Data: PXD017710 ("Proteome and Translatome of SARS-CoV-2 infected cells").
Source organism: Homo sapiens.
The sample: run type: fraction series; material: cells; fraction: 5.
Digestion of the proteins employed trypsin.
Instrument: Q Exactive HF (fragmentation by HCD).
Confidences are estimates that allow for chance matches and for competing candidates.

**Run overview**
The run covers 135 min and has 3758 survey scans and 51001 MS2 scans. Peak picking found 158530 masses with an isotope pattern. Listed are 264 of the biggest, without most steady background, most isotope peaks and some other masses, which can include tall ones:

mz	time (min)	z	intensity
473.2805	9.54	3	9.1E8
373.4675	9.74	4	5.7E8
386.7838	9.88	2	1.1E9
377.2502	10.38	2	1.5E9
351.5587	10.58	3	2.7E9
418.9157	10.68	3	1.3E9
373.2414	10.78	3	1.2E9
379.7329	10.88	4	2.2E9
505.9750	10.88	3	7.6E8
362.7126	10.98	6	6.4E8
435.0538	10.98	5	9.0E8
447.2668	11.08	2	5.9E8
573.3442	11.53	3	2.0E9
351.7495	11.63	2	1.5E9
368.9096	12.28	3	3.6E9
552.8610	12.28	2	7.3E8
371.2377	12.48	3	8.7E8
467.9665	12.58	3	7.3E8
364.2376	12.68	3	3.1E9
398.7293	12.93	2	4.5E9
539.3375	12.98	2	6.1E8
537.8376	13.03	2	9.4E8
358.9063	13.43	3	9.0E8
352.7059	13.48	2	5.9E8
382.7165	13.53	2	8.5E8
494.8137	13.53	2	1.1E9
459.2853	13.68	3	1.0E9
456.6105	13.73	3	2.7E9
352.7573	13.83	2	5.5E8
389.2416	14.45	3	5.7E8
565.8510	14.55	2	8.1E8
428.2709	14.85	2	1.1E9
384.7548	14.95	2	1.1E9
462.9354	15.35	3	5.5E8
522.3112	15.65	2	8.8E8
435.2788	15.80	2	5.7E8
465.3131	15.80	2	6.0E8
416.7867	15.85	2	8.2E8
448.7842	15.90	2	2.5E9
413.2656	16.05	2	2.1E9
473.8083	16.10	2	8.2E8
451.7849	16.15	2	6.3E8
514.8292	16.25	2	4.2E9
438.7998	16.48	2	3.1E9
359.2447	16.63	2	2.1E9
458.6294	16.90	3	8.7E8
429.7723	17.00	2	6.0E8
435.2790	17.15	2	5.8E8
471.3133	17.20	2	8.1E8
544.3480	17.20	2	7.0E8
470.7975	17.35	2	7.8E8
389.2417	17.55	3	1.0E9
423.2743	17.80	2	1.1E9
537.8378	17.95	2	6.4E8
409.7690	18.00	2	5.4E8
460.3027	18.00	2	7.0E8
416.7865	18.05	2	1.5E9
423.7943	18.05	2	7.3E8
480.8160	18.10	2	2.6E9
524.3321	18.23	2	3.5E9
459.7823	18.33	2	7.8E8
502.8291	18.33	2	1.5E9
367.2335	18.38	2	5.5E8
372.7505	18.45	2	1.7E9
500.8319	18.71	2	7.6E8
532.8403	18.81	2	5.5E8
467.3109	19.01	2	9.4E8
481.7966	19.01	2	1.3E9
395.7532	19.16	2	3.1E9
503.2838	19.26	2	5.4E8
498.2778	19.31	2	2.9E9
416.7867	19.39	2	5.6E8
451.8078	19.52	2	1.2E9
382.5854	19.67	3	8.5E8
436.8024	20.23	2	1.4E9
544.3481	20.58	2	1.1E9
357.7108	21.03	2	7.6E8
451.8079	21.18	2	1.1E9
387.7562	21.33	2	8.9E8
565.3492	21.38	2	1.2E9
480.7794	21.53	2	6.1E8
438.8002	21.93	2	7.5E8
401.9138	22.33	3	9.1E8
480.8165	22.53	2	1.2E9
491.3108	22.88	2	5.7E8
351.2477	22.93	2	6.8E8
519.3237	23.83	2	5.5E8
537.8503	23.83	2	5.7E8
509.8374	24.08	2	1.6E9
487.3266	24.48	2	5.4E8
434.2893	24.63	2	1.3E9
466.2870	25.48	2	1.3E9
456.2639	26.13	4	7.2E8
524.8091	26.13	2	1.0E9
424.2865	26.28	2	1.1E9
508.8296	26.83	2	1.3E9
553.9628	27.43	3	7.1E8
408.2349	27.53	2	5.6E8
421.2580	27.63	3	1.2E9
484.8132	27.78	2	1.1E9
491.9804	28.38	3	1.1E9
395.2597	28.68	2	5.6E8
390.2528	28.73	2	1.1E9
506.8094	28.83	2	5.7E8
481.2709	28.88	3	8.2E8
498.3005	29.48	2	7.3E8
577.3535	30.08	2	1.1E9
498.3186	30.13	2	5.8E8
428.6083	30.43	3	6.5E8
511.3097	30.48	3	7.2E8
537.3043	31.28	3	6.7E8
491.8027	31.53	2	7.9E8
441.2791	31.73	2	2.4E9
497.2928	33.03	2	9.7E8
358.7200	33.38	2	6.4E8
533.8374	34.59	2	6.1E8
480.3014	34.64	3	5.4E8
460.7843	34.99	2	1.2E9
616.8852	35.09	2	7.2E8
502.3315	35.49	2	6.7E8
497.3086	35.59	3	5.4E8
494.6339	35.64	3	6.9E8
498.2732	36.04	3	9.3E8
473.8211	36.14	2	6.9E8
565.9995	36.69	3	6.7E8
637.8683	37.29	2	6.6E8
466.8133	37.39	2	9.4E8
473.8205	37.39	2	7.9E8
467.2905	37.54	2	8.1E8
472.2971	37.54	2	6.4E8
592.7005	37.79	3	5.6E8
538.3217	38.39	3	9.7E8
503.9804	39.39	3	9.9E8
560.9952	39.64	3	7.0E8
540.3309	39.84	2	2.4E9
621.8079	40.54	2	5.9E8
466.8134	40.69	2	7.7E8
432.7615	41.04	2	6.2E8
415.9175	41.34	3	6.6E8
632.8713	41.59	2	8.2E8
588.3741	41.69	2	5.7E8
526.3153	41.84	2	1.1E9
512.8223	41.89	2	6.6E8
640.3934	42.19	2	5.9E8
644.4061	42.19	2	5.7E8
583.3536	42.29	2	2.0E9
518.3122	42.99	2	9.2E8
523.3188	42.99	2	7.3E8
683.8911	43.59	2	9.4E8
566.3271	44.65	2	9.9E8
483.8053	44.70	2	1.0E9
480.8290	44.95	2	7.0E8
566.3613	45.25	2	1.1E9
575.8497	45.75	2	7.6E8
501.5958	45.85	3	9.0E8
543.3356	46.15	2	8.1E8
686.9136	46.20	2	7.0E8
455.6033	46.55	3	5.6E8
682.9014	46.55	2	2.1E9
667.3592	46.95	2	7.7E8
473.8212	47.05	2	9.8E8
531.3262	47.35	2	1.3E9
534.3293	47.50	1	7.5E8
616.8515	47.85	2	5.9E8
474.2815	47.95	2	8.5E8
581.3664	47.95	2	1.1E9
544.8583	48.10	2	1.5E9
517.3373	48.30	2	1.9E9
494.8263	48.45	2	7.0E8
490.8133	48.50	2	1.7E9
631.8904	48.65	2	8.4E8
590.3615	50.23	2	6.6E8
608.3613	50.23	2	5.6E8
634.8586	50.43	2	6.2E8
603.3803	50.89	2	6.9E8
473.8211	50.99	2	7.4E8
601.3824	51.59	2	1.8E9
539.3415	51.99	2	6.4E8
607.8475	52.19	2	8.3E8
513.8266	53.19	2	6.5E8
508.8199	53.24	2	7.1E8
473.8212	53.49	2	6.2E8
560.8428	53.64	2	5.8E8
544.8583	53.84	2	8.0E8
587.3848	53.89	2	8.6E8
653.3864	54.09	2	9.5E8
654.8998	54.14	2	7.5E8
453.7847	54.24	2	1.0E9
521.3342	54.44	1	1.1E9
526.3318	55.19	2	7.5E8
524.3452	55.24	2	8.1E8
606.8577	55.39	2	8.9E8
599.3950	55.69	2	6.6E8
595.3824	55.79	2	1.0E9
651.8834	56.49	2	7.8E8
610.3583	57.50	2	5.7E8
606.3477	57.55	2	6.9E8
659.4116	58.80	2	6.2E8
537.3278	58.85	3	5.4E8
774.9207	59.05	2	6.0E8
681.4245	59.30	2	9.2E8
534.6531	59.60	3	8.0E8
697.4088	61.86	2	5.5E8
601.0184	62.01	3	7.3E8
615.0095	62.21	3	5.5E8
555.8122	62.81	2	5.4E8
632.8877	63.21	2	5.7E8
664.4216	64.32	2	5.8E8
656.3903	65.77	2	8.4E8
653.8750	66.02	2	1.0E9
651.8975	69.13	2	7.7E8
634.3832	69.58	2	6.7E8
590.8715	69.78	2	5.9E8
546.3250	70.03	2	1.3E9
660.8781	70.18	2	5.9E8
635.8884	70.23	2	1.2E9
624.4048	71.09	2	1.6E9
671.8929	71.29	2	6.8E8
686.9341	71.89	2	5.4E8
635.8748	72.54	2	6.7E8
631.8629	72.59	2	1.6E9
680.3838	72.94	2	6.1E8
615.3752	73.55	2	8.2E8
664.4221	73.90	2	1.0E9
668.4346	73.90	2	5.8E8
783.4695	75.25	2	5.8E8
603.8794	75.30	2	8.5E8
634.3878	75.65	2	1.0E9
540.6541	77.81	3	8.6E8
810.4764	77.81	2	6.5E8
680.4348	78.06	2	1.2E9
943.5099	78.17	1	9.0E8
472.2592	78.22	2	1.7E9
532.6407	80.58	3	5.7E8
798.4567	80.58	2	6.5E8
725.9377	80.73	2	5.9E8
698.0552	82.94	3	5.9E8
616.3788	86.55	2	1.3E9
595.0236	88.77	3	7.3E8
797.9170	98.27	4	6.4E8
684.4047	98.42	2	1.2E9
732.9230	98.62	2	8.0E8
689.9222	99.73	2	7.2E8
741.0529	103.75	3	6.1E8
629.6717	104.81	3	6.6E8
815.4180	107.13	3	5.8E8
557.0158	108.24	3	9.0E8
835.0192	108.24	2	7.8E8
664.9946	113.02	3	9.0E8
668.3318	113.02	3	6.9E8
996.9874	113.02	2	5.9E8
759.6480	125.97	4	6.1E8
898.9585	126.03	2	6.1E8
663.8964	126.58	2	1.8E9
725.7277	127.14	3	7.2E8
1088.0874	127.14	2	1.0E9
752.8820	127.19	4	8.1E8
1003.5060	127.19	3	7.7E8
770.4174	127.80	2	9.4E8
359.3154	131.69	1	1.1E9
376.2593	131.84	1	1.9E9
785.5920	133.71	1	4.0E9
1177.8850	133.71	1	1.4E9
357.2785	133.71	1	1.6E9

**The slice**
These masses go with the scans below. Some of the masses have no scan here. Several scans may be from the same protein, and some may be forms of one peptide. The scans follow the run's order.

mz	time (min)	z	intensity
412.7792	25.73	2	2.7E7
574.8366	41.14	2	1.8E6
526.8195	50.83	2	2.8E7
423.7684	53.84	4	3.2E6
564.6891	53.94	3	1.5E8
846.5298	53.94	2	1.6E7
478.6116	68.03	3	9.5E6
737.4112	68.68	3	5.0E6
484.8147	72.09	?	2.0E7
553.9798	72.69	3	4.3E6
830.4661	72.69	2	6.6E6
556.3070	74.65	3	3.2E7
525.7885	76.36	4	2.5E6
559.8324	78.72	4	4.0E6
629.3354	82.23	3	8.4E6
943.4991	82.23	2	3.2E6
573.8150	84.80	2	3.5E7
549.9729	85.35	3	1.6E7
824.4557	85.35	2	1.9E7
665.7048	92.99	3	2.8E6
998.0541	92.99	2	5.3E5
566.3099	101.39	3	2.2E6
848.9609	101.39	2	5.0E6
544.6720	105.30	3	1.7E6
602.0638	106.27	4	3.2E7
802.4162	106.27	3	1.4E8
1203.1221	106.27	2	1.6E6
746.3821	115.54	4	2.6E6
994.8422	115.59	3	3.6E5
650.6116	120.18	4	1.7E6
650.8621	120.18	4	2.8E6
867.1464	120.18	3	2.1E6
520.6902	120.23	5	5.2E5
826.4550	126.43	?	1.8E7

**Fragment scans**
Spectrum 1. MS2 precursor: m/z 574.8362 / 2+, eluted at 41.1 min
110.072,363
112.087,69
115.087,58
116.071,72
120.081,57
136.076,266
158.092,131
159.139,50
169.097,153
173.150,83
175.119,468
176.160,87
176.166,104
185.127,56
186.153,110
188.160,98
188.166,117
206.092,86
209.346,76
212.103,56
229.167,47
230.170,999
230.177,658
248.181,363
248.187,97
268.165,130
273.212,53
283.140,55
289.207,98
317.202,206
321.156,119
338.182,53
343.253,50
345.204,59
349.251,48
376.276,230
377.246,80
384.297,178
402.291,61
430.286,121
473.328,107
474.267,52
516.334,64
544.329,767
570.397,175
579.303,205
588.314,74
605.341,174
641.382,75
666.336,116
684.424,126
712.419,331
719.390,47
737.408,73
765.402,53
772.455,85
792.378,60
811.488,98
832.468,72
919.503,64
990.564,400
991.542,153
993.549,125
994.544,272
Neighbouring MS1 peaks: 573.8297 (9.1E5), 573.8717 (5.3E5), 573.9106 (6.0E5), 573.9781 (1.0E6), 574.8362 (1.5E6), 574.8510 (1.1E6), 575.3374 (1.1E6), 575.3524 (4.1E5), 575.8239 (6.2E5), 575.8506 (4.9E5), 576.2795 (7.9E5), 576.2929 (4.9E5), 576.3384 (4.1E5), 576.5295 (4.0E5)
Top candidate: [+229.1629]-SLNPAVYR
P(correct): 99%
Source protein: OTU domain-containing protein 4 (OTUD4, Q01804)
Ion assignments:
- 230.170: tag ion
- 544.329: b3
- 175.119: y1
- 712.419: b5
- 136.076: imm Y
- 317.202: b1
- 605.341: y5
- 158.092: y1-NH3
- 268.165: int. PAV
- 684.424: a5
- 430.286: b2
- 321.156: y2-NH3
- 811.488: b6
- 289.207: a1
- 641.382: b4
- 588.314: y5-NH3
- 832.468: y7
- 112.087: imm R-NH3
- 516.334: a3
- 402.291: a2
- 283.140: int. NPA
- 338.182: y2
- 719.390: y6

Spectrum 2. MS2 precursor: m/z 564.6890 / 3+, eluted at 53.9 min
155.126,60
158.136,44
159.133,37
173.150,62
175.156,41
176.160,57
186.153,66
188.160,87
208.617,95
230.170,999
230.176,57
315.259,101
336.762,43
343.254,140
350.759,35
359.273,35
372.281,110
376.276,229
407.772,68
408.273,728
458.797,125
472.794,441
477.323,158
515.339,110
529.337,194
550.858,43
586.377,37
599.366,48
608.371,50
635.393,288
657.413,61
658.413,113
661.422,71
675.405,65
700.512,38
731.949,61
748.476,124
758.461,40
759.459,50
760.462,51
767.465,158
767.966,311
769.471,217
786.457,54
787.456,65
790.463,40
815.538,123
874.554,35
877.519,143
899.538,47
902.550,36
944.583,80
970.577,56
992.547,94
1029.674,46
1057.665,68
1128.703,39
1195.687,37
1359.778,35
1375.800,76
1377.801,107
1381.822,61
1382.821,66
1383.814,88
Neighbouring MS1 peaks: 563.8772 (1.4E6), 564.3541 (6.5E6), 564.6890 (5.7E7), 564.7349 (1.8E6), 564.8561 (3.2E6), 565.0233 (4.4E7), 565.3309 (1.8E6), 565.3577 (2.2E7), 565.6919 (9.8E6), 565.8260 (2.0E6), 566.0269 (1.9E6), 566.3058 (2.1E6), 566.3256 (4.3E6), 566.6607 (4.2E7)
Top candidate: [+229.1629]-LK[+229.1629]DELASTK[+229.1629]
P(correct): 99%
Source protein: B-cell receptor-associated protein 31 (BCAP31, P51572)
Ion assignments:
- 230.170: tag ion
- 408.273: b3(2+)
- 472.794: b4(2+)
- 635.393: y4
- 376.276: y1
- 529.337: b5(2+)
- 477.323: y2
- 877.519: y6
- 343.254: b1
- 748.476: y5
- 815.538: b3
- 315.259: a1
- 992.547: y7
- 944.583: b4
- 1057.665: b5
- 675.405: y8(2+)
- 608.371: b7(2+)
- 599.366: b7-H2O(2+)
- 1029.674: a5
- 1128.703: b6
- 700.512: b2
- 350.759: b2(2+)

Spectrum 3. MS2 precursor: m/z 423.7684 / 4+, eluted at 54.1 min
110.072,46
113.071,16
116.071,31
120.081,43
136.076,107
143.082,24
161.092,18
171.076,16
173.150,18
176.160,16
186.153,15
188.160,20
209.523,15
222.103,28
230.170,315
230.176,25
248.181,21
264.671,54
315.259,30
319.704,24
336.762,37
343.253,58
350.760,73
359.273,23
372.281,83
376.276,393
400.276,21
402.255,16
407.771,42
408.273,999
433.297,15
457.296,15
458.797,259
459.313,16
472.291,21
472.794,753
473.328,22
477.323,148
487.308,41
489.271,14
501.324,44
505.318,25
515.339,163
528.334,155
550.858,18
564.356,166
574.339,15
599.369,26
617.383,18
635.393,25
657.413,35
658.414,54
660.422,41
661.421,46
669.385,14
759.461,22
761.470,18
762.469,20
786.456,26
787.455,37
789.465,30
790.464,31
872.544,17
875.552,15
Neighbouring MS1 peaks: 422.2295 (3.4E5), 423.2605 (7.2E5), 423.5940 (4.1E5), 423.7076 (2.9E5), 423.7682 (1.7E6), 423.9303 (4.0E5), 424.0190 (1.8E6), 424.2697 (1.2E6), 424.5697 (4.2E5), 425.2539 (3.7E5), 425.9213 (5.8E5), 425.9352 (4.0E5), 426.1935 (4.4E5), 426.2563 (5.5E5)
The same neutral mass as scan 2, at another charge and at about the same time. The peaks in common include scan 2's b1, b2(2+), b3(2+), b4(2+), y1, y2 and y4.
Top candidate: [+229.1629]-LK[+229.1629]DELASTK[+229.1629]
P(correct): 99%
Source protein: B-cell receptor-associated protein 31 (BCAP31, P51572)
Ion assignments:
- 408.273: b3(2+)
- 472.794: b4(2+)
- 376.276: y1
- 230.170: tag ion
- 564.356: y3
- 477.323: y2
- 350.760: b2(2+)
- 343.253: b1
- 315.259: a1
- 599.369: b7-H2O(2+)
- 635.393: y4
- 617.383: y4-H2O
- 459.313: y2-H2O

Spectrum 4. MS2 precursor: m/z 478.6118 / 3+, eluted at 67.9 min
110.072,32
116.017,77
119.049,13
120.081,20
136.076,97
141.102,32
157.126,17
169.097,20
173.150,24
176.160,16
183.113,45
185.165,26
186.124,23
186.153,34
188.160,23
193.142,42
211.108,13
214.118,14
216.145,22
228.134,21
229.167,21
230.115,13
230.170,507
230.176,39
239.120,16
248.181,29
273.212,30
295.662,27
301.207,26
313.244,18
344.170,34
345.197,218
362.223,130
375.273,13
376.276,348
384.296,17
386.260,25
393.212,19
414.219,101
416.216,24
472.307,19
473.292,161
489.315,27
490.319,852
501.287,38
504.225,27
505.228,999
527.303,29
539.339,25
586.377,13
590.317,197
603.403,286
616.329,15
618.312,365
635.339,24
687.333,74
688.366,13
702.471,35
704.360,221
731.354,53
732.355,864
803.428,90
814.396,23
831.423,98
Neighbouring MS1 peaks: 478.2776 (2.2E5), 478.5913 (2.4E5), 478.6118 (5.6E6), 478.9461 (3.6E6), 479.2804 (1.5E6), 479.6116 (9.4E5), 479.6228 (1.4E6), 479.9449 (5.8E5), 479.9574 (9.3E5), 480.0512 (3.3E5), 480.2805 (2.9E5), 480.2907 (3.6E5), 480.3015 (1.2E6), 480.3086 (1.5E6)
Top candidate: [+229.1629]-DC[+57.0215]LNVLNK[+229.1629]
P(correct): 99%
Source protein: Prefoldin subunit 5 (PFDN5, Q99471)
Ion assignments:
- 505.228: b2
- 732.355: b4
- 490.319: y2
- 230.170: tag ion
- 618.312: b3
- 376.276: y1
- 603.403: y3
- 704.360: a4
- 345.197: b1
- 590.317: a3
- 473.292: y2-NH3
- 831.423: b5
- 803.428: a5
- 702.471: y4
- 186.124: int. NV-CO
- 814.396: b5-NH3
- 228.134: int. LN
- 472.307: y2-H2O
- 214.118: int. NV
- 586.377: y3-NH3

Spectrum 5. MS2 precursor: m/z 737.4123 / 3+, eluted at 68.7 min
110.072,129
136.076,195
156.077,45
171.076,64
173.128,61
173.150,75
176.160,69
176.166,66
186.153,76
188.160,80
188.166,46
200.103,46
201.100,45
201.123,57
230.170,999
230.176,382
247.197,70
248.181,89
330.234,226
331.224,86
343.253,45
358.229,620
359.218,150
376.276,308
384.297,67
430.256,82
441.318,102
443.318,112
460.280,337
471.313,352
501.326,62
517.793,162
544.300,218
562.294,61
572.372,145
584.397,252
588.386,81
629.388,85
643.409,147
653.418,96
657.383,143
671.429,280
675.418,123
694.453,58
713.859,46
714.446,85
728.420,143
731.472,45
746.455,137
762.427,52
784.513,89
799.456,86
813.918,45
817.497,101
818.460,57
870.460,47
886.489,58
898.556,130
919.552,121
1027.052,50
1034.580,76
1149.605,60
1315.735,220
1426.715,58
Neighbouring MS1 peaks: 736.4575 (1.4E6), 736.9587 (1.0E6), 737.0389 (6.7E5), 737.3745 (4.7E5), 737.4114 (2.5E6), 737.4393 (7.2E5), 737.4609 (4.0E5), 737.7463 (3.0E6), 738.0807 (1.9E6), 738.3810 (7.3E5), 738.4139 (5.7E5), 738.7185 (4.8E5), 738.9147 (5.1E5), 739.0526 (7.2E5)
Top candidate: [+229.1629]-QILSLNYDDSTAAGRK[+229.1629]
P(correct): 99%
Source protein: WASH complex subunit 5 (WASHC5, Q12768)
Ion assignments:
- 230.170: tag ion
- 358.229: b1
- 471.313: b2
- 460.280: y7(2+)
- 376.276: y1
- 671.429: b4
- 584.397: b3
- 330.234: a1
- 136.076: imm Y
- 517.793: y8(2+)
- 643.409: y4-NH3
- 572.372: y3-NH3
- 898.556: b6
- 919.552: y7
- 443.318: a2
- 653.418: b4-H2O
- 784.513: b5
- 714.446: y5-NH3
- 1034.580: y8
- 173.128: int. LS-CO
- 1149.605: y9
- 1426.715: y11
- 201.123: int. LS
- 870.460: y14(2+)
- 713.859: y11(2+)
- 200.103: int. AAG
- 731.472: y5
- 813.918: y13(2+)

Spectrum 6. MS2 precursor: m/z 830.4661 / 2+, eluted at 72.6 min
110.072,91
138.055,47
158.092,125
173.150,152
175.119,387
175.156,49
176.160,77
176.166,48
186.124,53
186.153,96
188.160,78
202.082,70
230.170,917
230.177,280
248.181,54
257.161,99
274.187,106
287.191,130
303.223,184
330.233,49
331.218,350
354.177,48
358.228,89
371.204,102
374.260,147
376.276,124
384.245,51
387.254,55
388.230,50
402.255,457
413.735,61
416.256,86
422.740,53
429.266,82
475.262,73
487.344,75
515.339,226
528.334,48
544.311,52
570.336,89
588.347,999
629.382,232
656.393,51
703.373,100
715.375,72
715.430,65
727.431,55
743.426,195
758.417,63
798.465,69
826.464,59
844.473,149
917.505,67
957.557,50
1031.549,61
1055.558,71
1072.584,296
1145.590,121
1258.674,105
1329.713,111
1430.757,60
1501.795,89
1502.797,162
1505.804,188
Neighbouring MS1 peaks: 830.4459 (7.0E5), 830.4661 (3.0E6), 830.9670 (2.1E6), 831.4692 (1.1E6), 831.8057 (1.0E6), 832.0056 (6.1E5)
Top candidate: [+229.1629]-TALNNTLDLSNVR
P(correct): 99%
Source protein: WASH complex subunit 5 (WASHC5, Q12768)
Ion assignments:
- 588.347: y5
- 230.170: tag ion
- 402.255: b2
- 175.119: y1
- 331.218: b1
- 1072.584: b8
- 629.382: b4
- 515.339: b3
- 743.426: b5
- 303.223: a1
- 844.473: b6
- 374.260: a2
- 158.092: y1-NH3
- 1145.590: y10
- 1329.713: y12
- 274.187: y2
- 1258.674: y11
- 371.204: y3-NH3
- 703.373: y6
- 257.161: y2-NH3
- 570.336: y5-H2O
- 487.344: a3
- 475.262: y4
- 1055.558: b8-NH3
- 202.082: int. SN
- 917.505: y8
- 715.430: a5
- 1031.549: y9
- 826.464: b6-H2O
- 384.245: b2-H2O
- 388.230: y3
- 957.557: b7

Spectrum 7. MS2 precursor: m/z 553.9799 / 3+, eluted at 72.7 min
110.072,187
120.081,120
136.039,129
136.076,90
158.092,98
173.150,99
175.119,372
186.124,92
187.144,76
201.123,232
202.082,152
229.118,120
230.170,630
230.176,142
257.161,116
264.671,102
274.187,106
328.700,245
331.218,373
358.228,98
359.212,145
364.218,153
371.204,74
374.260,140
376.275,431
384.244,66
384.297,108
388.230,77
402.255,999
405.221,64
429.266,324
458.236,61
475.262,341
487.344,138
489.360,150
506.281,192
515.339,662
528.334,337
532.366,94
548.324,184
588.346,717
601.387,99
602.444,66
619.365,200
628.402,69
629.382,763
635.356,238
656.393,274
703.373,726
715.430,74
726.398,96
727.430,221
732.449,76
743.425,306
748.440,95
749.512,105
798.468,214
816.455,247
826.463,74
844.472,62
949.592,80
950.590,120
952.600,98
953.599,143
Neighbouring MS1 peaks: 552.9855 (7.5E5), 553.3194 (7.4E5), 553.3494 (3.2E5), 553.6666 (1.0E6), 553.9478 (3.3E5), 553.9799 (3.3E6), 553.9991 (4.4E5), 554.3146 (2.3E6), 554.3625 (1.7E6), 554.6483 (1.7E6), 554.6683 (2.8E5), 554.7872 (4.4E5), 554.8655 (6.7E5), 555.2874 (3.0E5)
Same neutral mass as scan 6, at another charge and at about the same time. Recurring here: scan 6's b5, b6, y1, y2, y3, y4, y5 and y6.
Top candidate: [+229.1629]-TALNNTLDLSNVR
P(correct): 99%
Source protein: WASH complex subunit 5 (WASHC5, Q12768)
Ion assignments:
- 402.255: b2
- 629.382: b4
- 703.373: y6
- 588.346: y5
- 515.339: b3
- 230.170: tag ion
- 331.218: b1
- 175.119: y1
- 475.262: y4
- 743.425: b5
- 816.455: y7
- 201.123: int. LS
- 202.082: int. SN
- 374.260: a2
- 487.344: a3
- 229.118: int. LD
- 257.161: y2-NH3
- 274.187: y2
- 601.387: a4
- 158.092: y1-NH3
- 726.398: b5-NH3
- 388.230: y3
- 715.430: a5
- 826.463: b6-H2O
- 371.204: y3-NH3
- 384.244: b2-H2O
- 844.472: b6
- 458.236: y4-NH3

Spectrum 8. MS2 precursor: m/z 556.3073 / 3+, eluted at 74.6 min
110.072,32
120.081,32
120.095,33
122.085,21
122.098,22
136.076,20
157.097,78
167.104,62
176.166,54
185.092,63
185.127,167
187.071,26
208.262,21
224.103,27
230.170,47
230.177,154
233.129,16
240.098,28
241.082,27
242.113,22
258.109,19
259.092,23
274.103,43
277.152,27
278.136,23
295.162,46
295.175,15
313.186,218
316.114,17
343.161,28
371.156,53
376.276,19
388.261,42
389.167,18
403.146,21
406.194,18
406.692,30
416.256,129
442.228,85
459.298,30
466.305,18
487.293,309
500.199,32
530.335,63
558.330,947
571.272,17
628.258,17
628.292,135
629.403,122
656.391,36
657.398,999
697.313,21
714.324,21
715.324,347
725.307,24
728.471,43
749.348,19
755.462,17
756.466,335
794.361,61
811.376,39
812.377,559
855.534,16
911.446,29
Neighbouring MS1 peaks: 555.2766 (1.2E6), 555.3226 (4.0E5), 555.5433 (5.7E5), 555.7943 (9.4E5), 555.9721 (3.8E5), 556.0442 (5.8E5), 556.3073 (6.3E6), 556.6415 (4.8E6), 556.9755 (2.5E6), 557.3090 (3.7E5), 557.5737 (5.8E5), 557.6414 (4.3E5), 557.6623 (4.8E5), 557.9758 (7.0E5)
Top candidate: [+229.1629]-WAAVVVPPGEEQR
P(correct): 60%
Alternatives: none of these (confidence 40%)
Source protein: HLA class I histocompatibility antigen, alpha chain F (HLA-F, P30511), if the peptide is right
Ion assignments:
- 657.398: b4
- 558.330: b3
- 812.377: y7
- 715.324: y6
- 756.466: b5
- 487.293: b2
- 416.256: b1
- 629.403: a4
- 530.335: a3
- 230.170: tag ion
- 728.471: a5
- 388.261: a1
- 459.298: a2
- 406.692: y7(2+)
- 911.446: y8
- 240.098: int. EQ-H2O
- 241.082: int. EE-H2O
- 187.071: int. GE
- 259.092: int. EE
- 697.313: y6-H2O
- 258.109: int. EQ
- 316.114: int. GEE
- 855.534: b6

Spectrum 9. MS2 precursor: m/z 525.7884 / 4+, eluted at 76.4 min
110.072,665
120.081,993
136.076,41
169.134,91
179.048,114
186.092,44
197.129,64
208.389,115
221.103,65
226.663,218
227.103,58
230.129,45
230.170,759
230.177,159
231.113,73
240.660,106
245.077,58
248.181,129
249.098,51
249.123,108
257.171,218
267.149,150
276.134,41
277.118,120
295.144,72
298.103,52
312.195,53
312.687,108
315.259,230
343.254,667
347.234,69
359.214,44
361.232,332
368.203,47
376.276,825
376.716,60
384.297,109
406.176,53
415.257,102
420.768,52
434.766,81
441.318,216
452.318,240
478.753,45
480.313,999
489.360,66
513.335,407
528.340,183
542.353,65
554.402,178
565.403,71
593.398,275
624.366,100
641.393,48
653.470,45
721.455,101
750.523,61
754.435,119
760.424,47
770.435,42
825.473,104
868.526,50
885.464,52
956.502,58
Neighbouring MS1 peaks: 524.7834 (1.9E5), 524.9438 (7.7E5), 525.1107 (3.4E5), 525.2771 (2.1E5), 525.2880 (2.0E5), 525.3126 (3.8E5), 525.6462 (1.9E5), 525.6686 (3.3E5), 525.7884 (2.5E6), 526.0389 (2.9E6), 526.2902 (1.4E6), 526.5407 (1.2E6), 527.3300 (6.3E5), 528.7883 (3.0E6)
Top candidate: [+229.1629]-LHIQFFEADEQHK[+229.1629]
P(correct): 99%
Source protein: Protein phosphatase 1 regulatory subunit 21 (PPP1R21, Q6ZMI0)
Ion assignments:
- 480.313: b2
- 120.081: imm F
- 376.276: y1
- 230.170: tag ion
- 343.254: b1
- 110.072: imm H
- 513.335: y2
- 361.232: b4(2+)
- 593.398: b3
- 452.318: a2
- 315.259: a1
- 257.171: y2(2+)
- 267.149: int. FF-CO
- 277.118: int. FE
- 312.687: y3-NH3(2+)
- 249.123: int. FE-CO
- 240.660: b2(2+)
- 721.455: b4
- 624.366: y3-NH3
- 434.766: b5(2+)
- 295.144: int. FF
- 565.403: a3
- 376.716: y4-H2O(2+)
- 245.077: int. DE
- 956.502: y6
- 885.464: y5
- 868.526: b5
- 641.393: y3
- 478.753: y6(2+)
- 770.435: y4
- 276.134: int. QF

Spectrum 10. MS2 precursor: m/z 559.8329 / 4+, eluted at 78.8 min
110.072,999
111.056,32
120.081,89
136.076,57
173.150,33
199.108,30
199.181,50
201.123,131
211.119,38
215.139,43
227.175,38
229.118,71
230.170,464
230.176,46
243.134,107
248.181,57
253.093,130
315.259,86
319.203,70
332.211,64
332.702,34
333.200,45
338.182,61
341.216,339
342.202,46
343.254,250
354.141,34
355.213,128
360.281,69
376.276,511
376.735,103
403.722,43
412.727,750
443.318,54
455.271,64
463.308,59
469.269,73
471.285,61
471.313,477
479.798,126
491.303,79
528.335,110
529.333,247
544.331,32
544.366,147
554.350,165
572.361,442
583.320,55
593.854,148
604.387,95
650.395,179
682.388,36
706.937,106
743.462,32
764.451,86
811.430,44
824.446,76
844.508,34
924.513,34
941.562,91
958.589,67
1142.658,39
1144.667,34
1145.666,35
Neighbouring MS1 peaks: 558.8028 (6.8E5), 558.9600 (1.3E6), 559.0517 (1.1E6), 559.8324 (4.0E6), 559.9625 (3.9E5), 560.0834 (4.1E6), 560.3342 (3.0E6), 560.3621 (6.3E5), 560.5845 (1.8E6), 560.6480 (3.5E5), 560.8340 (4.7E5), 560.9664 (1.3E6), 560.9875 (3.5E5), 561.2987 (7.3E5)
Top candidate: [+229.1629]-LQTHDIIEVPTRLDK[+229.1629]
P(correct): 99%
Source protein: WASH complex subunit 5 (WASHC5, Q12768)
Ion assignments:
- 110.072: imm H
- 412.727: b5(2+)
- 376.276: y1
- 471.313: b2
- 230.170: tag ion
- 572.361: b3
- 343.254: b1
- 529.333: y7(2+)
- 650.395: y9(2+)
- 554.350: b3-H2O
- 593.854: y8(2+)
- 544.366: a3
- 201.123: int. DI-CO
- 253.093: int. HD
- 355.213: b4(2+)
- 479.798: y6(2+)
- 243.134: int. IE
- 706.937: y10(2+)
- 604.387: y3
- 941.562: y6-NH3
- 315.259: a1
- 764.451: y11(2+)
- 491.303: y2
- 824.446: b5
- 469.269: b6(2+)
- 229.118: int. DI
- 958.589: y6
- 471.285: y6-NH3(2+)
- 583.320: int. PTRLD
- 443.318: a2
- 199.181: int. II-CO
- 342.202: int. DII
- 403.722: b5-H2O(2+)
- 215.139: int. IE-CO
- 227.175: int. II
- 354.141: int. THD
- 844.508: y5-NH3
- 743.462: y4-NH3
- 199.108: int. PT

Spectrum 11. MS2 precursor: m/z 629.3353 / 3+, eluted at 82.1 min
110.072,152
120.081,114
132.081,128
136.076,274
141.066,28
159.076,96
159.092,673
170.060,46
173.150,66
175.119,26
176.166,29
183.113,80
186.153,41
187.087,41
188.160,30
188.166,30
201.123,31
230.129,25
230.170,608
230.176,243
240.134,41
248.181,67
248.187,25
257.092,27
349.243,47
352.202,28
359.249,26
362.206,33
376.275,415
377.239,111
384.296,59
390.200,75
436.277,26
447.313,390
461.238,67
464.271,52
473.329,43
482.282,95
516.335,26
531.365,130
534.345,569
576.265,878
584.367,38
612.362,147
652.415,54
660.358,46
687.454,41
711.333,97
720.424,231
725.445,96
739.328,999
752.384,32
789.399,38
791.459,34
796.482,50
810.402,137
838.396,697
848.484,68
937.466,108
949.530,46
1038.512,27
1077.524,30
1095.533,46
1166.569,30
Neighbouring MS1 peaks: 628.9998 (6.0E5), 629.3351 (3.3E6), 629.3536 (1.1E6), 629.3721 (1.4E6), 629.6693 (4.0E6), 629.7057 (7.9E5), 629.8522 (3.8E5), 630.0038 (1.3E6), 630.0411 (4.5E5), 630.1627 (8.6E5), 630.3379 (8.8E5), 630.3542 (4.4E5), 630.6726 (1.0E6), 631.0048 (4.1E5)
Top candidate: [+229.1629]-C[+57.0215]ADYVVTGAWSAK[+229.1629]
P(correct): 99%
Source protein: Phosphoserine aminotransferase (PSAT1, Q9Y617)
Ion assignments:
- 739.328: b4
- 576.265: b3
- 838.396: b5
- 159.092: imm W
- 230.170: tag ion
- 534.345: y3
- 376.275: y1
- 447.313: y2
- 136.076: imm Y
- 720.424: y4
- 810.402: a5
- 937.466: b6
- 711.333: a4
- 159.076: int. TG
- 183.113: int. VT-H2O
- 390.200: b1
- 848.484: y6
- 461.238: b2
- 1095.533: b8
- 949.530: y7
- 791.459: y5
- 362.206: a1
- 201.123: int. VT
- 1077.524: b8-H2O
- 1166.569: b9
- 141.066: int. TG-H2O
- 352.202: y4-NH3(2+)
- 1038.512: b7
- 516.335: y3-H2O
- 359.249: y1-NH3

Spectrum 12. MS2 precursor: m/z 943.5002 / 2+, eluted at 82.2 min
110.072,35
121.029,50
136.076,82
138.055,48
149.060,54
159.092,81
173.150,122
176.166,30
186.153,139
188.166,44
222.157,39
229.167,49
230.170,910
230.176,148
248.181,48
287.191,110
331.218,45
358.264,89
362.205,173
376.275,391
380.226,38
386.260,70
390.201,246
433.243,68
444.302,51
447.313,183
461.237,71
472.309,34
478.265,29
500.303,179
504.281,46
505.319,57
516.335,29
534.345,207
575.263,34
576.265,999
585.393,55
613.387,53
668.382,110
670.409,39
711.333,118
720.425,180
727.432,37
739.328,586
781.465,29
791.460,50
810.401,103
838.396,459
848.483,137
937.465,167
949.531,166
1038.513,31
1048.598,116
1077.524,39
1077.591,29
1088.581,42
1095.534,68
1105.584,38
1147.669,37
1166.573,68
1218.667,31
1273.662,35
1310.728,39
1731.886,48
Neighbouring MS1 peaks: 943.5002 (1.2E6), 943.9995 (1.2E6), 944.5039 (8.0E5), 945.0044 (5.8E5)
Same neutral mass as scan 11, in a different charge state and at about the same time. Shared peaks include scan 11's b9, y1, y2, y3, y4, y5, y6 and y7.
Top candidate: [+229.1629]-C[+57.0215]ADYVVTGAWSAK[+229.1629]
P(correct): 99%
Source protein: Phosphoserine aminotransferase (PSAT1, Q9Y617)
Ion assignments:
- 576.265: b3
- 230.170: tag ion
- 739.328: b4
- 838.396: b5
- 376.275: y1
- 390.201: b1
- 534.345: y3
- 447.313: y2
- 720.425: y4
- 362.205: a1
- 937.465: b6
- 949.531: y7
- 848.483: y6
- 711.333: a4
- 1048.598: y8
- 810.401: a5
- 358.264: y1-H2O
- 136.076: imm Y
- 159.092: imm W
- 461.237: b2
- 1095.534: b8
- 433.243: a2
- 1166.573: b9
- 791.460: y5
- 1310.728: y10
- 1077.524: b8-H2O
- 1147.669: y9
- 1038.513: b7
- 516.335: y3-H2O

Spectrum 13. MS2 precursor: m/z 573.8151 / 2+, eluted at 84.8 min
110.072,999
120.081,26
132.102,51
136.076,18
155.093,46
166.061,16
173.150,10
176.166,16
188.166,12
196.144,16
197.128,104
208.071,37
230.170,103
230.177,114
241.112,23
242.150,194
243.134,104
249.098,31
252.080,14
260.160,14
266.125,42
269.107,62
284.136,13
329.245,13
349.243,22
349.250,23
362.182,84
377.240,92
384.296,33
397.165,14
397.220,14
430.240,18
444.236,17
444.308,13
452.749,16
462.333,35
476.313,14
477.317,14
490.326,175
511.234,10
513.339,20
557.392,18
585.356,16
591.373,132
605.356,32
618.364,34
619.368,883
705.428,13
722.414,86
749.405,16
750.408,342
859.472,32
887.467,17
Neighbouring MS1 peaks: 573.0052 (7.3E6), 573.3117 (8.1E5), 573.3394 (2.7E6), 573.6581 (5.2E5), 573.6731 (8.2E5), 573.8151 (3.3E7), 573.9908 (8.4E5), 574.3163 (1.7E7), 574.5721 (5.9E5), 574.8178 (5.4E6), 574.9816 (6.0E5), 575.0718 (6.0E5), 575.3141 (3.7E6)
Top candidate: [+229.1629]-FLEMHQL
P(correct): 99%
Source protein: Phosphoserine aminotransferase (PSAT1, Q9Y617)
Ion assignments:
- 110.072: imm H
- 619.368: b3
- 750.408: b4
- 242.150: y2-H2O
- 490.326: b2
- 591.373: a3
- 243.134: y2-NH3
- 230.170: tag ion
- 377.240: b1
- 722.414: a4
- 269.107: int. MH
- 132.102: y1
- 266.125: int. HQ
- 462.333: a2
- 859.472: a5
- 120.081: imm F
- 241.112: int. MH-CO
- 349.243: a1
- 887.467: b5
- 444.236: b5(2+)
- 397.220: y3
- 260.160: y2
- 397.165: int. MHQ
- 511.234: y4-NH3

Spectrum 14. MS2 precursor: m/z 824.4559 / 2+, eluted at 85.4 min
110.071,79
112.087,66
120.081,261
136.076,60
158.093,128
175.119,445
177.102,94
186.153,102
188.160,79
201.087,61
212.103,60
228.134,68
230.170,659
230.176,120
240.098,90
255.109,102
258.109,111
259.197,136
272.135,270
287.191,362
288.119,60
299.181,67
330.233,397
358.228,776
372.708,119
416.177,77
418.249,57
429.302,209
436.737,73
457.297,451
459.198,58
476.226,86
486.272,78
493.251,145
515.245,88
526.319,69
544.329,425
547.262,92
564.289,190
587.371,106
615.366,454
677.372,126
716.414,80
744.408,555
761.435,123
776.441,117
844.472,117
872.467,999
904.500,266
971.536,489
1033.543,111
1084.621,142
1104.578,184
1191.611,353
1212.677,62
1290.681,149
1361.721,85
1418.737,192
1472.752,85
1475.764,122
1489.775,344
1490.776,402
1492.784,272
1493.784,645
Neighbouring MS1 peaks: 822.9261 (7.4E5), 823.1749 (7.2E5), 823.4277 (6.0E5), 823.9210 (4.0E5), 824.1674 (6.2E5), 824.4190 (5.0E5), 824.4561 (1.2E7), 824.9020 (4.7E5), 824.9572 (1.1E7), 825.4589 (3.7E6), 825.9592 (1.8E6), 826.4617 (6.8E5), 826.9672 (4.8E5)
Top candidate: [+229.1629]-GAVSAEQVIAGFNR
P(correct): 99%
Source protein: Prefoldin subunit 2 (PFDN2, Q9UHV9)
Ion assignments:
- 872.467: b7
- 358.228: b2
- 230.170: tag ion
- 744.408: b6
- 971.536: b8
- 615.366: b5
- 457.297: b3
- 175.119: y1
- 544.329: b4
- 330.233: a2
- 287.191: b1
- 1191.611: y11
- 272.135: y2-NH3
- 904.500: y8
- 120.081: imm F
- 429.302: a3
- 564.289: y5
- 1104.578: y10
- 1290.681: y12
- 493.251: y4
- 1084.621: b9
- 259.197: a1
- 158.093: y1-NH3
- 677.372: y6
- 844.472: a7
- 776.441: y7
- 1033.543: y9
- 258.109: int. EQ
- 587.371: a5
- 547.262: y5-NH3
- 240.098: int. EQ-H2O
- 476.226: y4-NH3
- 1361.721: y13
- 716.414: a6
- 416.177: int. SAEQ
- 526.319: b4-H2O
- 228.134: int. QV
- 112.087: imm R-NH3
- 1212.677: b11
- 201.087: int. AE
- 288.119: int. SAE

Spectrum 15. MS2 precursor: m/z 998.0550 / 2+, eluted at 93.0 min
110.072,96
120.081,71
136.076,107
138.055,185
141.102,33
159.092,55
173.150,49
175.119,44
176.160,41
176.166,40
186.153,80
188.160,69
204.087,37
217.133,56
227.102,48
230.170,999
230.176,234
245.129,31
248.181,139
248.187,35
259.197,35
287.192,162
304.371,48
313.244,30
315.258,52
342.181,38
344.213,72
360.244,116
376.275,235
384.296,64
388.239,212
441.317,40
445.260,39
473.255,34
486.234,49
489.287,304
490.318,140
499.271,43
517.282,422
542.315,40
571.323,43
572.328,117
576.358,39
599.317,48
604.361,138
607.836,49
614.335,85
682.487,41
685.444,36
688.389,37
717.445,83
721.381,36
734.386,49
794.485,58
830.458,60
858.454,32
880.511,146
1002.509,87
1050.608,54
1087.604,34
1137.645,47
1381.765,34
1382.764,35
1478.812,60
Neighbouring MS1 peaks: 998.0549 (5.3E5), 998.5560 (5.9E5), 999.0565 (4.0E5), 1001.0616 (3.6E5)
Top candidate: [+229.1629]-GTEPPFSGIYLNNK[+229.1629]
P(correct): 99%
Source protein: Methionine-R-sulfoxide reductase B2, mitochondrial (MSRB2, Q9Y3D2)
Ion assignments:
- 230.170: tag ion
- 517.282: b3
- 489.287: a3
- 376.275: y1
- 388.239: b2
- 287.192: b1
- 880.511: y5
- 490.318: y2
- 604.361: y3
- 360.244: a2
- 136.076: imm Y
- 1002.509: b8
- 614.335: b4
- 717.445: y4
- 120.081: imm F
- 1478.812: y11
- 830.458: a6
- 217.133: int. PF-CO
- 1050.608: y7
- 486.234: int. PPFSG
- 227.102: int. EP
- 599.317: int. PPFSGI
- 1137.645: y8
- 499.271: b3-H2O
- 342.181: int. PPF
- 259.197: a1
- 1382.764: y10+i
- 1381.765: y10
- 858.454: b6
- 245.129: int. PF

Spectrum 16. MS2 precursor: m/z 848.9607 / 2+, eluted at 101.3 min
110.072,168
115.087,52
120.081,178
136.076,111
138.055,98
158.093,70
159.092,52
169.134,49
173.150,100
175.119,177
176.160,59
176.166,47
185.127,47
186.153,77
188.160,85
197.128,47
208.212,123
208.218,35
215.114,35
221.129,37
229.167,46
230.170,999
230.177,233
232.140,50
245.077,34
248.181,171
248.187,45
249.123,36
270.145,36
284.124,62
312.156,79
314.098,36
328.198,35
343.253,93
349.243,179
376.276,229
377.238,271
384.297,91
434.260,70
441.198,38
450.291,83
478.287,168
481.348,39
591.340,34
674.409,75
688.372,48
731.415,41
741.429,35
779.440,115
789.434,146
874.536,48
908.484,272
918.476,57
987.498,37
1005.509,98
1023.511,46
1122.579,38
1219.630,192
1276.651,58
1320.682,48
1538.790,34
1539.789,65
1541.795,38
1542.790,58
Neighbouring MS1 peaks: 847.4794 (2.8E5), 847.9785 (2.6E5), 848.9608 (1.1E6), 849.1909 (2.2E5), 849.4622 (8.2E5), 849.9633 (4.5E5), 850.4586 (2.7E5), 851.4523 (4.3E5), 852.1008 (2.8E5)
Top candidate: [+229.1629]-FTPVDESVTFIGR
P(correct): 99%
Source protein: WASH complex subunit 5 (WASHC5, Q12768)
Ion assignments:
- 230.170: tag ion
- 908.484: y8
- 377.238: b1
- 1219.630: y11
- 349.243: a1
- 120.081: imm F
- 175.119: y1
- 478.287: b2
- 789.434: b5
- 779.440: y7
- 1005.509: b7
- 450.291: a2
- 312.156: int. PVD
- 674.409: b4
- 158.093: y1-NH3
- 918.476: b6
- 232.140: y2
- 1320.682: y12
- 1023.511: y9
- 441.198: int. PVDE
- 1122.579: y10
- 987.498: b7-H2O
- 215.114: y2-NH3
- 328.198: y3-NH3

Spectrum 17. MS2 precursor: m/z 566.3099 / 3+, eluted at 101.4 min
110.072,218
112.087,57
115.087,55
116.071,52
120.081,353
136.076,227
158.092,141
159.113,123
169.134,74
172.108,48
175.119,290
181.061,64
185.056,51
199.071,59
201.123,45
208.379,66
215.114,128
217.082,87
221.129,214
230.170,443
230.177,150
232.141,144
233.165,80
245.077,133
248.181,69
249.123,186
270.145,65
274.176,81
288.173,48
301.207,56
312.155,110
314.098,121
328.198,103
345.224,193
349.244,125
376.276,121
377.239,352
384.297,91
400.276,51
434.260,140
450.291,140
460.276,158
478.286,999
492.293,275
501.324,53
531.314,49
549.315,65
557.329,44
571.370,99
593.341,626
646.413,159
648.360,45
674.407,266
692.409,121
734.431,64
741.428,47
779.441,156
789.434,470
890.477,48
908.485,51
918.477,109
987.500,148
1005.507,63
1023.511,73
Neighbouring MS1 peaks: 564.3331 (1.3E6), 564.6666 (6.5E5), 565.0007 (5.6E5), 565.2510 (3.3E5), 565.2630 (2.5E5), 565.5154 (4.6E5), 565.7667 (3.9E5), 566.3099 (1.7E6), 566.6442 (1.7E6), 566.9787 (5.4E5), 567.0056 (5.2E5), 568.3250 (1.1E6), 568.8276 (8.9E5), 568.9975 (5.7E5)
Same neutral mass as scan 16, in a different charge state and at about the same time. The peaks in common include scan 16's b5, b6, b7, y1, y2, y7, y8 and y9.
Top candidate: [+229.1629]-FTPVDESVTFIGR
P(correct): 99%
Source protein: WASH complex subunit 5 (WASHC5, Q12768)
Ion assignments:
- 478.286: b2
- 593.341: y5
- 789.434: b5
- 230.170: tag ion
- 120.081: imm F
- 377.239: b1
- 175.119: y1
- 492.293: y4
- 674.407: b4
- 221.129: int. TF-CO
- 345.224: y3
- 249.123: int. TF
- 646.413: a4
- 460.276: b2-H2O
- 779.441: y7
- 987.500: b7-H2O
- 232.141: y2
- 158.092: y1-NH3
- 450.291: a2
- 245.077: int. DE
- 215.114: y2-NH3
- 349.244: a1
- 692.409: y6
- 312.155: int. PVD
- 918.477: b6
- 328.198: y3-NH3
- 217.082: int. ES
- 1023.511: y9
- 1005.507: b7
- 199.071: int. ES-H2O
- 112.087: imm R-NH3
- 908.485: y8
- 890.477: y8-H2O
- 201.123: int. VT
- 557.329: b3-H2O

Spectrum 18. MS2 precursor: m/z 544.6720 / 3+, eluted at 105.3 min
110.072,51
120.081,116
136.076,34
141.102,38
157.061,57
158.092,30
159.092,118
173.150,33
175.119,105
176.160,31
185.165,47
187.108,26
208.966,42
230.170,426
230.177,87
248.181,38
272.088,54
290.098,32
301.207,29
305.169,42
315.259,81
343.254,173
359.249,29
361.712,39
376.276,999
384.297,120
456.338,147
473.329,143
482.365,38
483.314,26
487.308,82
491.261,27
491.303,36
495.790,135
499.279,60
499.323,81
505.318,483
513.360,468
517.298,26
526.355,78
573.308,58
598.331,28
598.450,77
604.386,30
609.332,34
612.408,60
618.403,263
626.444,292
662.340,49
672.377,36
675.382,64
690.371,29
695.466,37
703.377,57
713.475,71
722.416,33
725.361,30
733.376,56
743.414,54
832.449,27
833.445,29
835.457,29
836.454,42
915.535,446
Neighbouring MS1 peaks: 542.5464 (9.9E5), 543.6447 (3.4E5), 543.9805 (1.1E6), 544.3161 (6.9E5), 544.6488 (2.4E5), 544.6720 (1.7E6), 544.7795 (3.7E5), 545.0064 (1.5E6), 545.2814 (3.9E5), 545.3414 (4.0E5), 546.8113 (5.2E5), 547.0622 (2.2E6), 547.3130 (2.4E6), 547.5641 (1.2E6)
Top candidate: [+229.1629]-LLGISSDVIEK[+229.1629]
P(correct): 99%
Source protein: Gastrotropin (FABP6, P51161)
Ion assignments:
- 376.276: y1
- 505.318: y2
- 513.360: b3
- 915.535: b7
- 230.170: tag ion
- 626.444: b4
- 618.403: y3
- 343.254: b1
- 456.338: b2
- 487.308: y2-H2O
- 315.259: a1
- 598.450: a4
- 713.475: b5
- 272.088: int. SSD-H2O
- 695.466: b5-H2O
- 290.098: int. SSD
- 359.249: y1-NH3

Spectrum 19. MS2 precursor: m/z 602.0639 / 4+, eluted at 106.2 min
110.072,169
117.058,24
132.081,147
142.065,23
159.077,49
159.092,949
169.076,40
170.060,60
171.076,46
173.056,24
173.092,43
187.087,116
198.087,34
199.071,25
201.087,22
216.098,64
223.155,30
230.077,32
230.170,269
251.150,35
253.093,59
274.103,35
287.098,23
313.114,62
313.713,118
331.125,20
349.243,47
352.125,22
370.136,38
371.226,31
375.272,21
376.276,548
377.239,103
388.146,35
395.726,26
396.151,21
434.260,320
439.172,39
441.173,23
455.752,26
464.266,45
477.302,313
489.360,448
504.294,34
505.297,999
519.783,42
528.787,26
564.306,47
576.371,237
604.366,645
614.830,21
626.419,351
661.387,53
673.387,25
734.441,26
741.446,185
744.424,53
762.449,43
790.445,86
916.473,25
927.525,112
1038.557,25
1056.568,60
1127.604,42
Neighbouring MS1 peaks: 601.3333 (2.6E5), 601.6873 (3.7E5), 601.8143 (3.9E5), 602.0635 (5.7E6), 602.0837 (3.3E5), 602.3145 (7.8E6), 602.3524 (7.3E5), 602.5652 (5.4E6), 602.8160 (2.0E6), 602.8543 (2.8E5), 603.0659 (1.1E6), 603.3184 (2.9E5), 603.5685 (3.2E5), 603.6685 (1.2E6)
Top candidate: [+229.1629]-FGAVWTGDNTAEWDHLK[+229.1629]
P(correct): 99%
Source protein: Neutral alpha-glucosidase AB (GANAB, Q14697)
Ion assignments:
- 505.297: b3
- 159.092: imm W
- 604.366: b4
- 376.276: y1
- 489.360: y2
- 626.419: y3
- 434.260: b2
- 477.302: a3
- 230.170: tag ion
- 576.371: a4
- 741.446: y4
- 110.072: imm H
- 313.713: y3(2+)
- 927.525: y5
- 377.239: b1
- 790.445: b5
- 216.098: int. NT
- 313.114: int. DNT-H2O
- 1056.568: y6
- 253.093: int. DH
- 159.077: int. TG
- 564.306: y7(2+)
- 349.243: a1
- 464.266: y5(2+)
- 173.092: int. TA
- 762.449: a5
- 1127.604: y7
- 519.783: y6-H2O(2+)
- 439.172: int. WDH
- 251.150: int. HL
- 274.103: int. TGD
- 388.146: int. TGDN
- 198.087: int. NT-H2O
- 230.077: int. DN
- 371.226: y4(2+)
- 223.155: int. HL-CO
- 528.787: y6(2+)
- 455.752: y5-NH3(2+)
- 1038.557: y6-H2O
- 173.056: int. GD
- 287.098: int. GDN
- 201.087: int. AE
- 614.830: y8(2+)
- 331.125: int. DNT

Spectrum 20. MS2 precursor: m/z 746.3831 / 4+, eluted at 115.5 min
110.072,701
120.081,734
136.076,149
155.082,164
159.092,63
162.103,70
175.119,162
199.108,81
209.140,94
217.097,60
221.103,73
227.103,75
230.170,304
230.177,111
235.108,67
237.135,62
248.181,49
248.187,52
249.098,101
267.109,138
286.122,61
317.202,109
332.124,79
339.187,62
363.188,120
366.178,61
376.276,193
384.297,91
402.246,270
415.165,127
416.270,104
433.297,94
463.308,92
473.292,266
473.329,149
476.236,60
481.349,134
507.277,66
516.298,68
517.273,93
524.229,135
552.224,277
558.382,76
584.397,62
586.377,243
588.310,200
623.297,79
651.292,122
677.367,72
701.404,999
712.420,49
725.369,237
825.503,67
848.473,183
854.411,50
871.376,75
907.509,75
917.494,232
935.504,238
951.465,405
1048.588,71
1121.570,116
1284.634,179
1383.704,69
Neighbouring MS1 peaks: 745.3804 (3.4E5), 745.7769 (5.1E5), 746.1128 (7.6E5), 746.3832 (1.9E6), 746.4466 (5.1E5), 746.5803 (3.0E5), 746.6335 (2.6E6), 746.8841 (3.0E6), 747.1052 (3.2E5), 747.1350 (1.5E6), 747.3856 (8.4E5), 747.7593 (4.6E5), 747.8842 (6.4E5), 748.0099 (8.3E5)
Top candidate: [+229.1629]-SVGLDFSLPGMEHVYGIPEHADNLR
P(correct): 99%
Source protein: Neutral alpha-glucosidase AB (GANAB, Q14697)
Ion assignments:
- 701.404: b5
- 120.081: imm F
- 110.072: imm H
- 951.465: y8
- 230.170: tag ion
- 552.224: int. PGMEH
- 402.246: y3
- 473.292: b3
- 586.377: b4
- 935.504: b7
- 725.369: y6
- 917.494: b7-H2O
- 588.310: y5
- 848.473: b6
- 1284.634: y11
- 155.082: int. PG
- 175.119: y1
- 136.076: imm Y
- 267.109: int. EH
- 415.165: int. PGME
- 651.292: int. PGMEHV
- 363.188: y6(2+)
- 1121.570: y10
- 317.202: b1
- 416.270: b2
- 249.098: int. EH-H2O
- 209.140: int. HV-CO
- 517.273: y4
- 199.108: int. PE-CO
- 558.382: a4
- 227.103: int. PE
- 907.509: a7
- 1048.588: b8
- 1383.704: y12
- 235.108: int. FS
- 237.135: int. HV
- 366.178: int. EHV
- 286.122: int. PGM
- 217.097: int. FS-H2O
- 476.236: y8(2+)
- 854.411: y7

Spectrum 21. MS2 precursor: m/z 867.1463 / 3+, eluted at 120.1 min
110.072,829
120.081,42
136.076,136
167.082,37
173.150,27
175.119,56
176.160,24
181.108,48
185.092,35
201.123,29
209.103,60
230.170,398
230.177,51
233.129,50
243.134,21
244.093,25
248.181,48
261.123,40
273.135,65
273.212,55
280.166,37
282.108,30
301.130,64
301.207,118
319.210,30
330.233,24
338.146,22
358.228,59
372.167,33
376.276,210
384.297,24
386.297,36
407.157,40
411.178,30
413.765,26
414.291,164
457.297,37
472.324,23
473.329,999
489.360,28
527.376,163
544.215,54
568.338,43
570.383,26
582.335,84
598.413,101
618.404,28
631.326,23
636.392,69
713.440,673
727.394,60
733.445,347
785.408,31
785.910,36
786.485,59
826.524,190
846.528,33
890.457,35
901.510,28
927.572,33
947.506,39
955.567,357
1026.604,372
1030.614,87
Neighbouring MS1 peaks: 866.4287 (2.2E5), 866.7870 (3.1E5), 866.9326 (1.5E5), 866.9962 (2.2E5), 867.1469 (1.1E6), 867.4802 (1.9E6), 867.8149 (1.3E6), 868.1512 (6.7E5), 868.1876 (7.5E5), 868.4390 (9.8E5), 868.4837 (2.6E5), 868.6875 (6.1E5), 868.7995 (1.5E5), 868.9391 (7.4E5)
Top candidate: [+229.1629]-ALLADIEAHYQDPSLPYPK[+229.1629]
P(correct): 99%
Source protein: WASH complex subunit 5 (WASHC5, Q12768)
Ion assignments:
- 473.329: y2
- 110.072: imm H
- 713.440: b5
- 230.170: tag ion
- 1026.604: b8
- 955.567: b7
- 733.445: y4
- 376.276: y1
- 826.524: b6
- 414.291: b2
- 527.376: b3
- 136.076: imm Y
- 301.207: b1
- 598.413: b4
- 1030.614: y7
- 582.335: b9(2+)
- 636.392: y3
- 273.135: int. HY-CO
- 301.130: int. HY
- 209.103: int. AH
- 273.212: a1
- 544.215: int. HYQD
- 233.129: int. PY-CO
- 181.108: int. AH-CO
- 261.123: int. PY
- 407.157: int. YQD
- 167.082: int. PS-H2O
- 386.297: a2
- 785.910: b12(2+)+i
- 185.092: int. PS
- 927.572: a7
- 372.167: int. AHY
- 846.528: y5
- 785.408: b12(2+)
- 201.123: int. SL
- 244.093: int. QD
- 338.146: int. EAH
- 243.134: int. IE

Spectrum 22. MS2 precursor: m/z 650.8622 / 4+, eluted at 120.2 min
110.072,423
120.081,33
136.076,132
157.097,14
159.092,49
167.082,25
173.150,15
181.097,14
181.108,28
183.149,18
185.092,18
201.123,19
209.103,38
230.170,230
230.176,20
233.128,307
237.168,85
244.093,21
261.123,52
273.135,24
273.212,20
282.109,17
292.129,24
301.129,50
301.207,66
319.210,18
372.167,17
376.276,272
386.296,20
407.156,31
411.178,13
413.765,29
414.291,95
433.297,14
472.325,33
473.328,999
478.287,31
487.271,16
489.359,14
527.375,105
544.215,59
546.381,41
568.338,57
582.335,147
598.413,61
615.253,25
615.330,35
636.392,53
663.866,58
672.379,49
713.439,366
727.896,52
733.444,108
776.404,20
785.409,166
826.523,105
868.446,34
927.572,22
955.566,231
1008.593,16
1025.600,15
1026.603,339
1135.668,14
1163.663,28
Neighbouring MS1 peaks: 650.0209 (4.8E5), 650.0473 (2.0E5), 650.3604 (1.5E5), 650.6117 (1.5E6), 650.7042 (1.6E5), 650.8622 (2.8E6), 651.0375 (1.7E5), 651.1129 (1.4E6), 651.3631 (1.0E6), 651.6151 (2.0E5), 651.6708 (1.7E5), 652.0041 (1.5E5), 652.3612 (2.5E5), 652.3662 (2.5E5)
Top candidate: [+229.1629]-ALLADIEAHYQDPSLPYPK[+229.1629] at M+1
P(correct): 99%
Source protein: WASH complex subunit 5 (WASHC5, Q12768)
Ion assignments:
- 473.328: y2
- 110.072: imm H
- 713.439: b5
- 1026.603: b8
- 233.128: int. PY-CO
- 376.276: y1
- 955.566: b7
- 230.170: tag ion
- 785.409: b12(2+)
- 582.335: b9(2+)
- 136.076: imm Y
- 733.444: y4
- 527.375: b3
- 826.523: b6
- 414.291: b2
- 237.168: y2(2+)
- 301.207: b1
- 598.413: b4
- 544.215: int. HYQD
- 663.866: b10(2+)
- 636.392: y3
- 727.896: b11(2+)
- 261.123: int. PY
- 301.129: int. HY
- 209.103: int. AH
- 868.446: b14-H2O(2+)
- 407.156: int. YQD
- 181.108: int. AH-CO
- 1163.663: b9
- 167.082: int. PS-H2O
- 292.129: int. YQ
- 273.135: int. HY-CO
- 927.572: a7
- 244.093: int. QD
- 776.404: b12-H2O(2+)
- 386.296: a2
- 273.212: a1
- 201.123: int. SL
- 185.092: int. PS
- 372.167: int. AHY
- 1008.593: b8-H2O
- 1135.668: a9
- 157.097: int. PS-CO

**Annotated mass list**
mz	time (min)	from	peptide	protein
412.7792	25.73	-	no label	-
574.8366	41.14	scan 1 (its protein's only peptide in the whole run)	[+229.1629]-SLNPAVYR	OTUD4 (rests on one peptide)
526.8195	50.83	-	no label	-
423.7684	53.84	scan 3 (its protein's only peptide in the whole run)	[+229.1629]-LK[+229.1629]DELASTK[+229.1629]	BCAP31 (rests on one peptide)
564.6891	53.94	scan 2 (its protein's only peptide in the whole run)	[+229.1629]-LK[+229.1629]DELASTK[+229.1629]	BCAP31 (rests on one peptide)
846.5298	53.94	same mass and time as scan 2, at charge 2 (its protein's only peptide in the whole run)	[+229.1629]-LK[+229.1629]DELASTK[+229.1629]	BCAP31 (rests on one peptide)
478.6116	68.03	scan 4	[+229.1629]-DC[+57.0215]LNVLNK[+229.1629]	PFDN5
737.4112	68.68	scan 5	[+229.1629]-QILSLNYDDSTAAGRK[+229.1629]	WASHC5
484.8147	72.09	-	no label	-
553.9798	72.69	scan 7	[+229.1629]-TALNNTLDLSNVR	WASHC5
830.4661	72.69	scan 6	[+229.1629]-TALNNTLDLSNVR	WASHC5
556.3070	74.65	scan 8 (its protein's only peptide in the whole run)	[+229.1629]-WAAVVVPPGEEQR (uncertain)	HLA-F, if the peptide is right (rests on one peptide)
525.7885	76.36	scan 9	[+229.1629]-LHIQFFEADEQHK[+229.1629]	PPP1R21
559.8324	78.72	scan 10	[+229.1629]-LQTHDIIEVPTRLDK[+229.1629]	WASHC5
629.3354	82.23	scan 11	[+229.1629]-C[+57.0215]ADYVVTGAWSAK[+229.1629]	PSAT1
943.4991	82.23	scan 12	[+229.1629]-C[+57.0215]ADYVVTGAWSAK[+229.1629]	PSAT1
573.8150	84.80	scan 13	[+229.1629]-FLEMHQL	PSAT1
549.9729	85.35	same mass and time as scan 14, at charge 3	[+229.1629]-GAVSAEQVIAGFNR	PFDN2
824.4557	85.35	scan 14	[+229.1629]-GAVSAEQVIAGFNR	PFDN2
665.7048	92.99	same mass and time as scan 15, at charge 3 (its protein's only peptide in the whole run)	[+229.1629]-GTEPPFSGIYLNNK[+229.1629]	MSRB2 (rests on one peptide)
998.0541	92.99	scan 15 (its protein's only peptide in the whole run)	[+229.1629]-GTEPPFSGIYLNNK[+229.1629]	MSRB2 (rests on one peptide)
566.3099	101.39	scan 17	[+229.1629]-FTPVDESVTFIGR	WASHC5
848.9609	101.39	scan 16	[+229.1629]-FTPVDESVTFIGR	WASHC5
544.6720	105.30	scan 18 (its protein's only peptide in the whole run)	[+229.1629]-LLGISSDVIEK[+229.1629]	FABP6 (rests on one peptide)
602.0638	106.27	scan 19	[+229.1629]-FGAVWTGDNTAEWDHLK[+229.1629]	GANAB
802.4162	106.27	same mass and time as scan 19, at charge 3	[+229.1629]-FGAVWTGDNTAEWDHLK[+229.1629]	GANAB
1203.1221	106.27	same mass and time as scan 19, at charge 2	[+229.1629]-FGAVWTGDNTAEWDHLK[+229.1629]	GANAB
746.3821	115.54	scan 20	[+229.1629]-SVGLDFSLPGMEHVYGIPEHADNLR	GANAB
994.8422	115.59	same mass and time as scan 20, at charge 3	[+229.1629]-SVGLDFSLPGMEHVYGIPEHADNLR	GANAB
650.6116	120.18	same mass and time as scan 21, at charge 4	[+229.1629]-ALLADIEAHYQDPSLPYPK[+229.1629]	WASHC5
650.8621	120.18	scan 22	[+229.1629]-ALLADIEAHYQDPSLPYPK[+229.1629] at M+1	WASHC5
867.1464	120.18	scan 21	[+229.1629]-ALLADIEAHYQDPSLPYPK[+229.1629]	WASHC5
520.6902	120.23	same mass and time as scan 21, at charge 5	[+229.1629]-ALLADIEAHYQDPSLPYPK[+229.1629]	WASHC5
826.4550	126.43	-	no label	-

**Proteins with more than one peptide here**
- Scans 5, 6, 7, 10, 16, 17, 21 and 22: 5 peptides of WASH complex subunit 5 (WASHC5, Q12768). These scans cover residues 312-324, 482-497, 644-658, 811-823 and 986-1004 of its 1159 residues.
- Scans 11, 12 and 13: 2 peptides of Phosphoserine aminotransferase (PSAT1, Q9Y617). These scans cover residues 98-110 and 364-370 of its 370 residues.
- Scans 19 and 20: 2 peptides of Neutral alpha-glucosidase AB (GANAB, Q14697). These scans cover residues 243-267 and 611-627 of its 944 residues.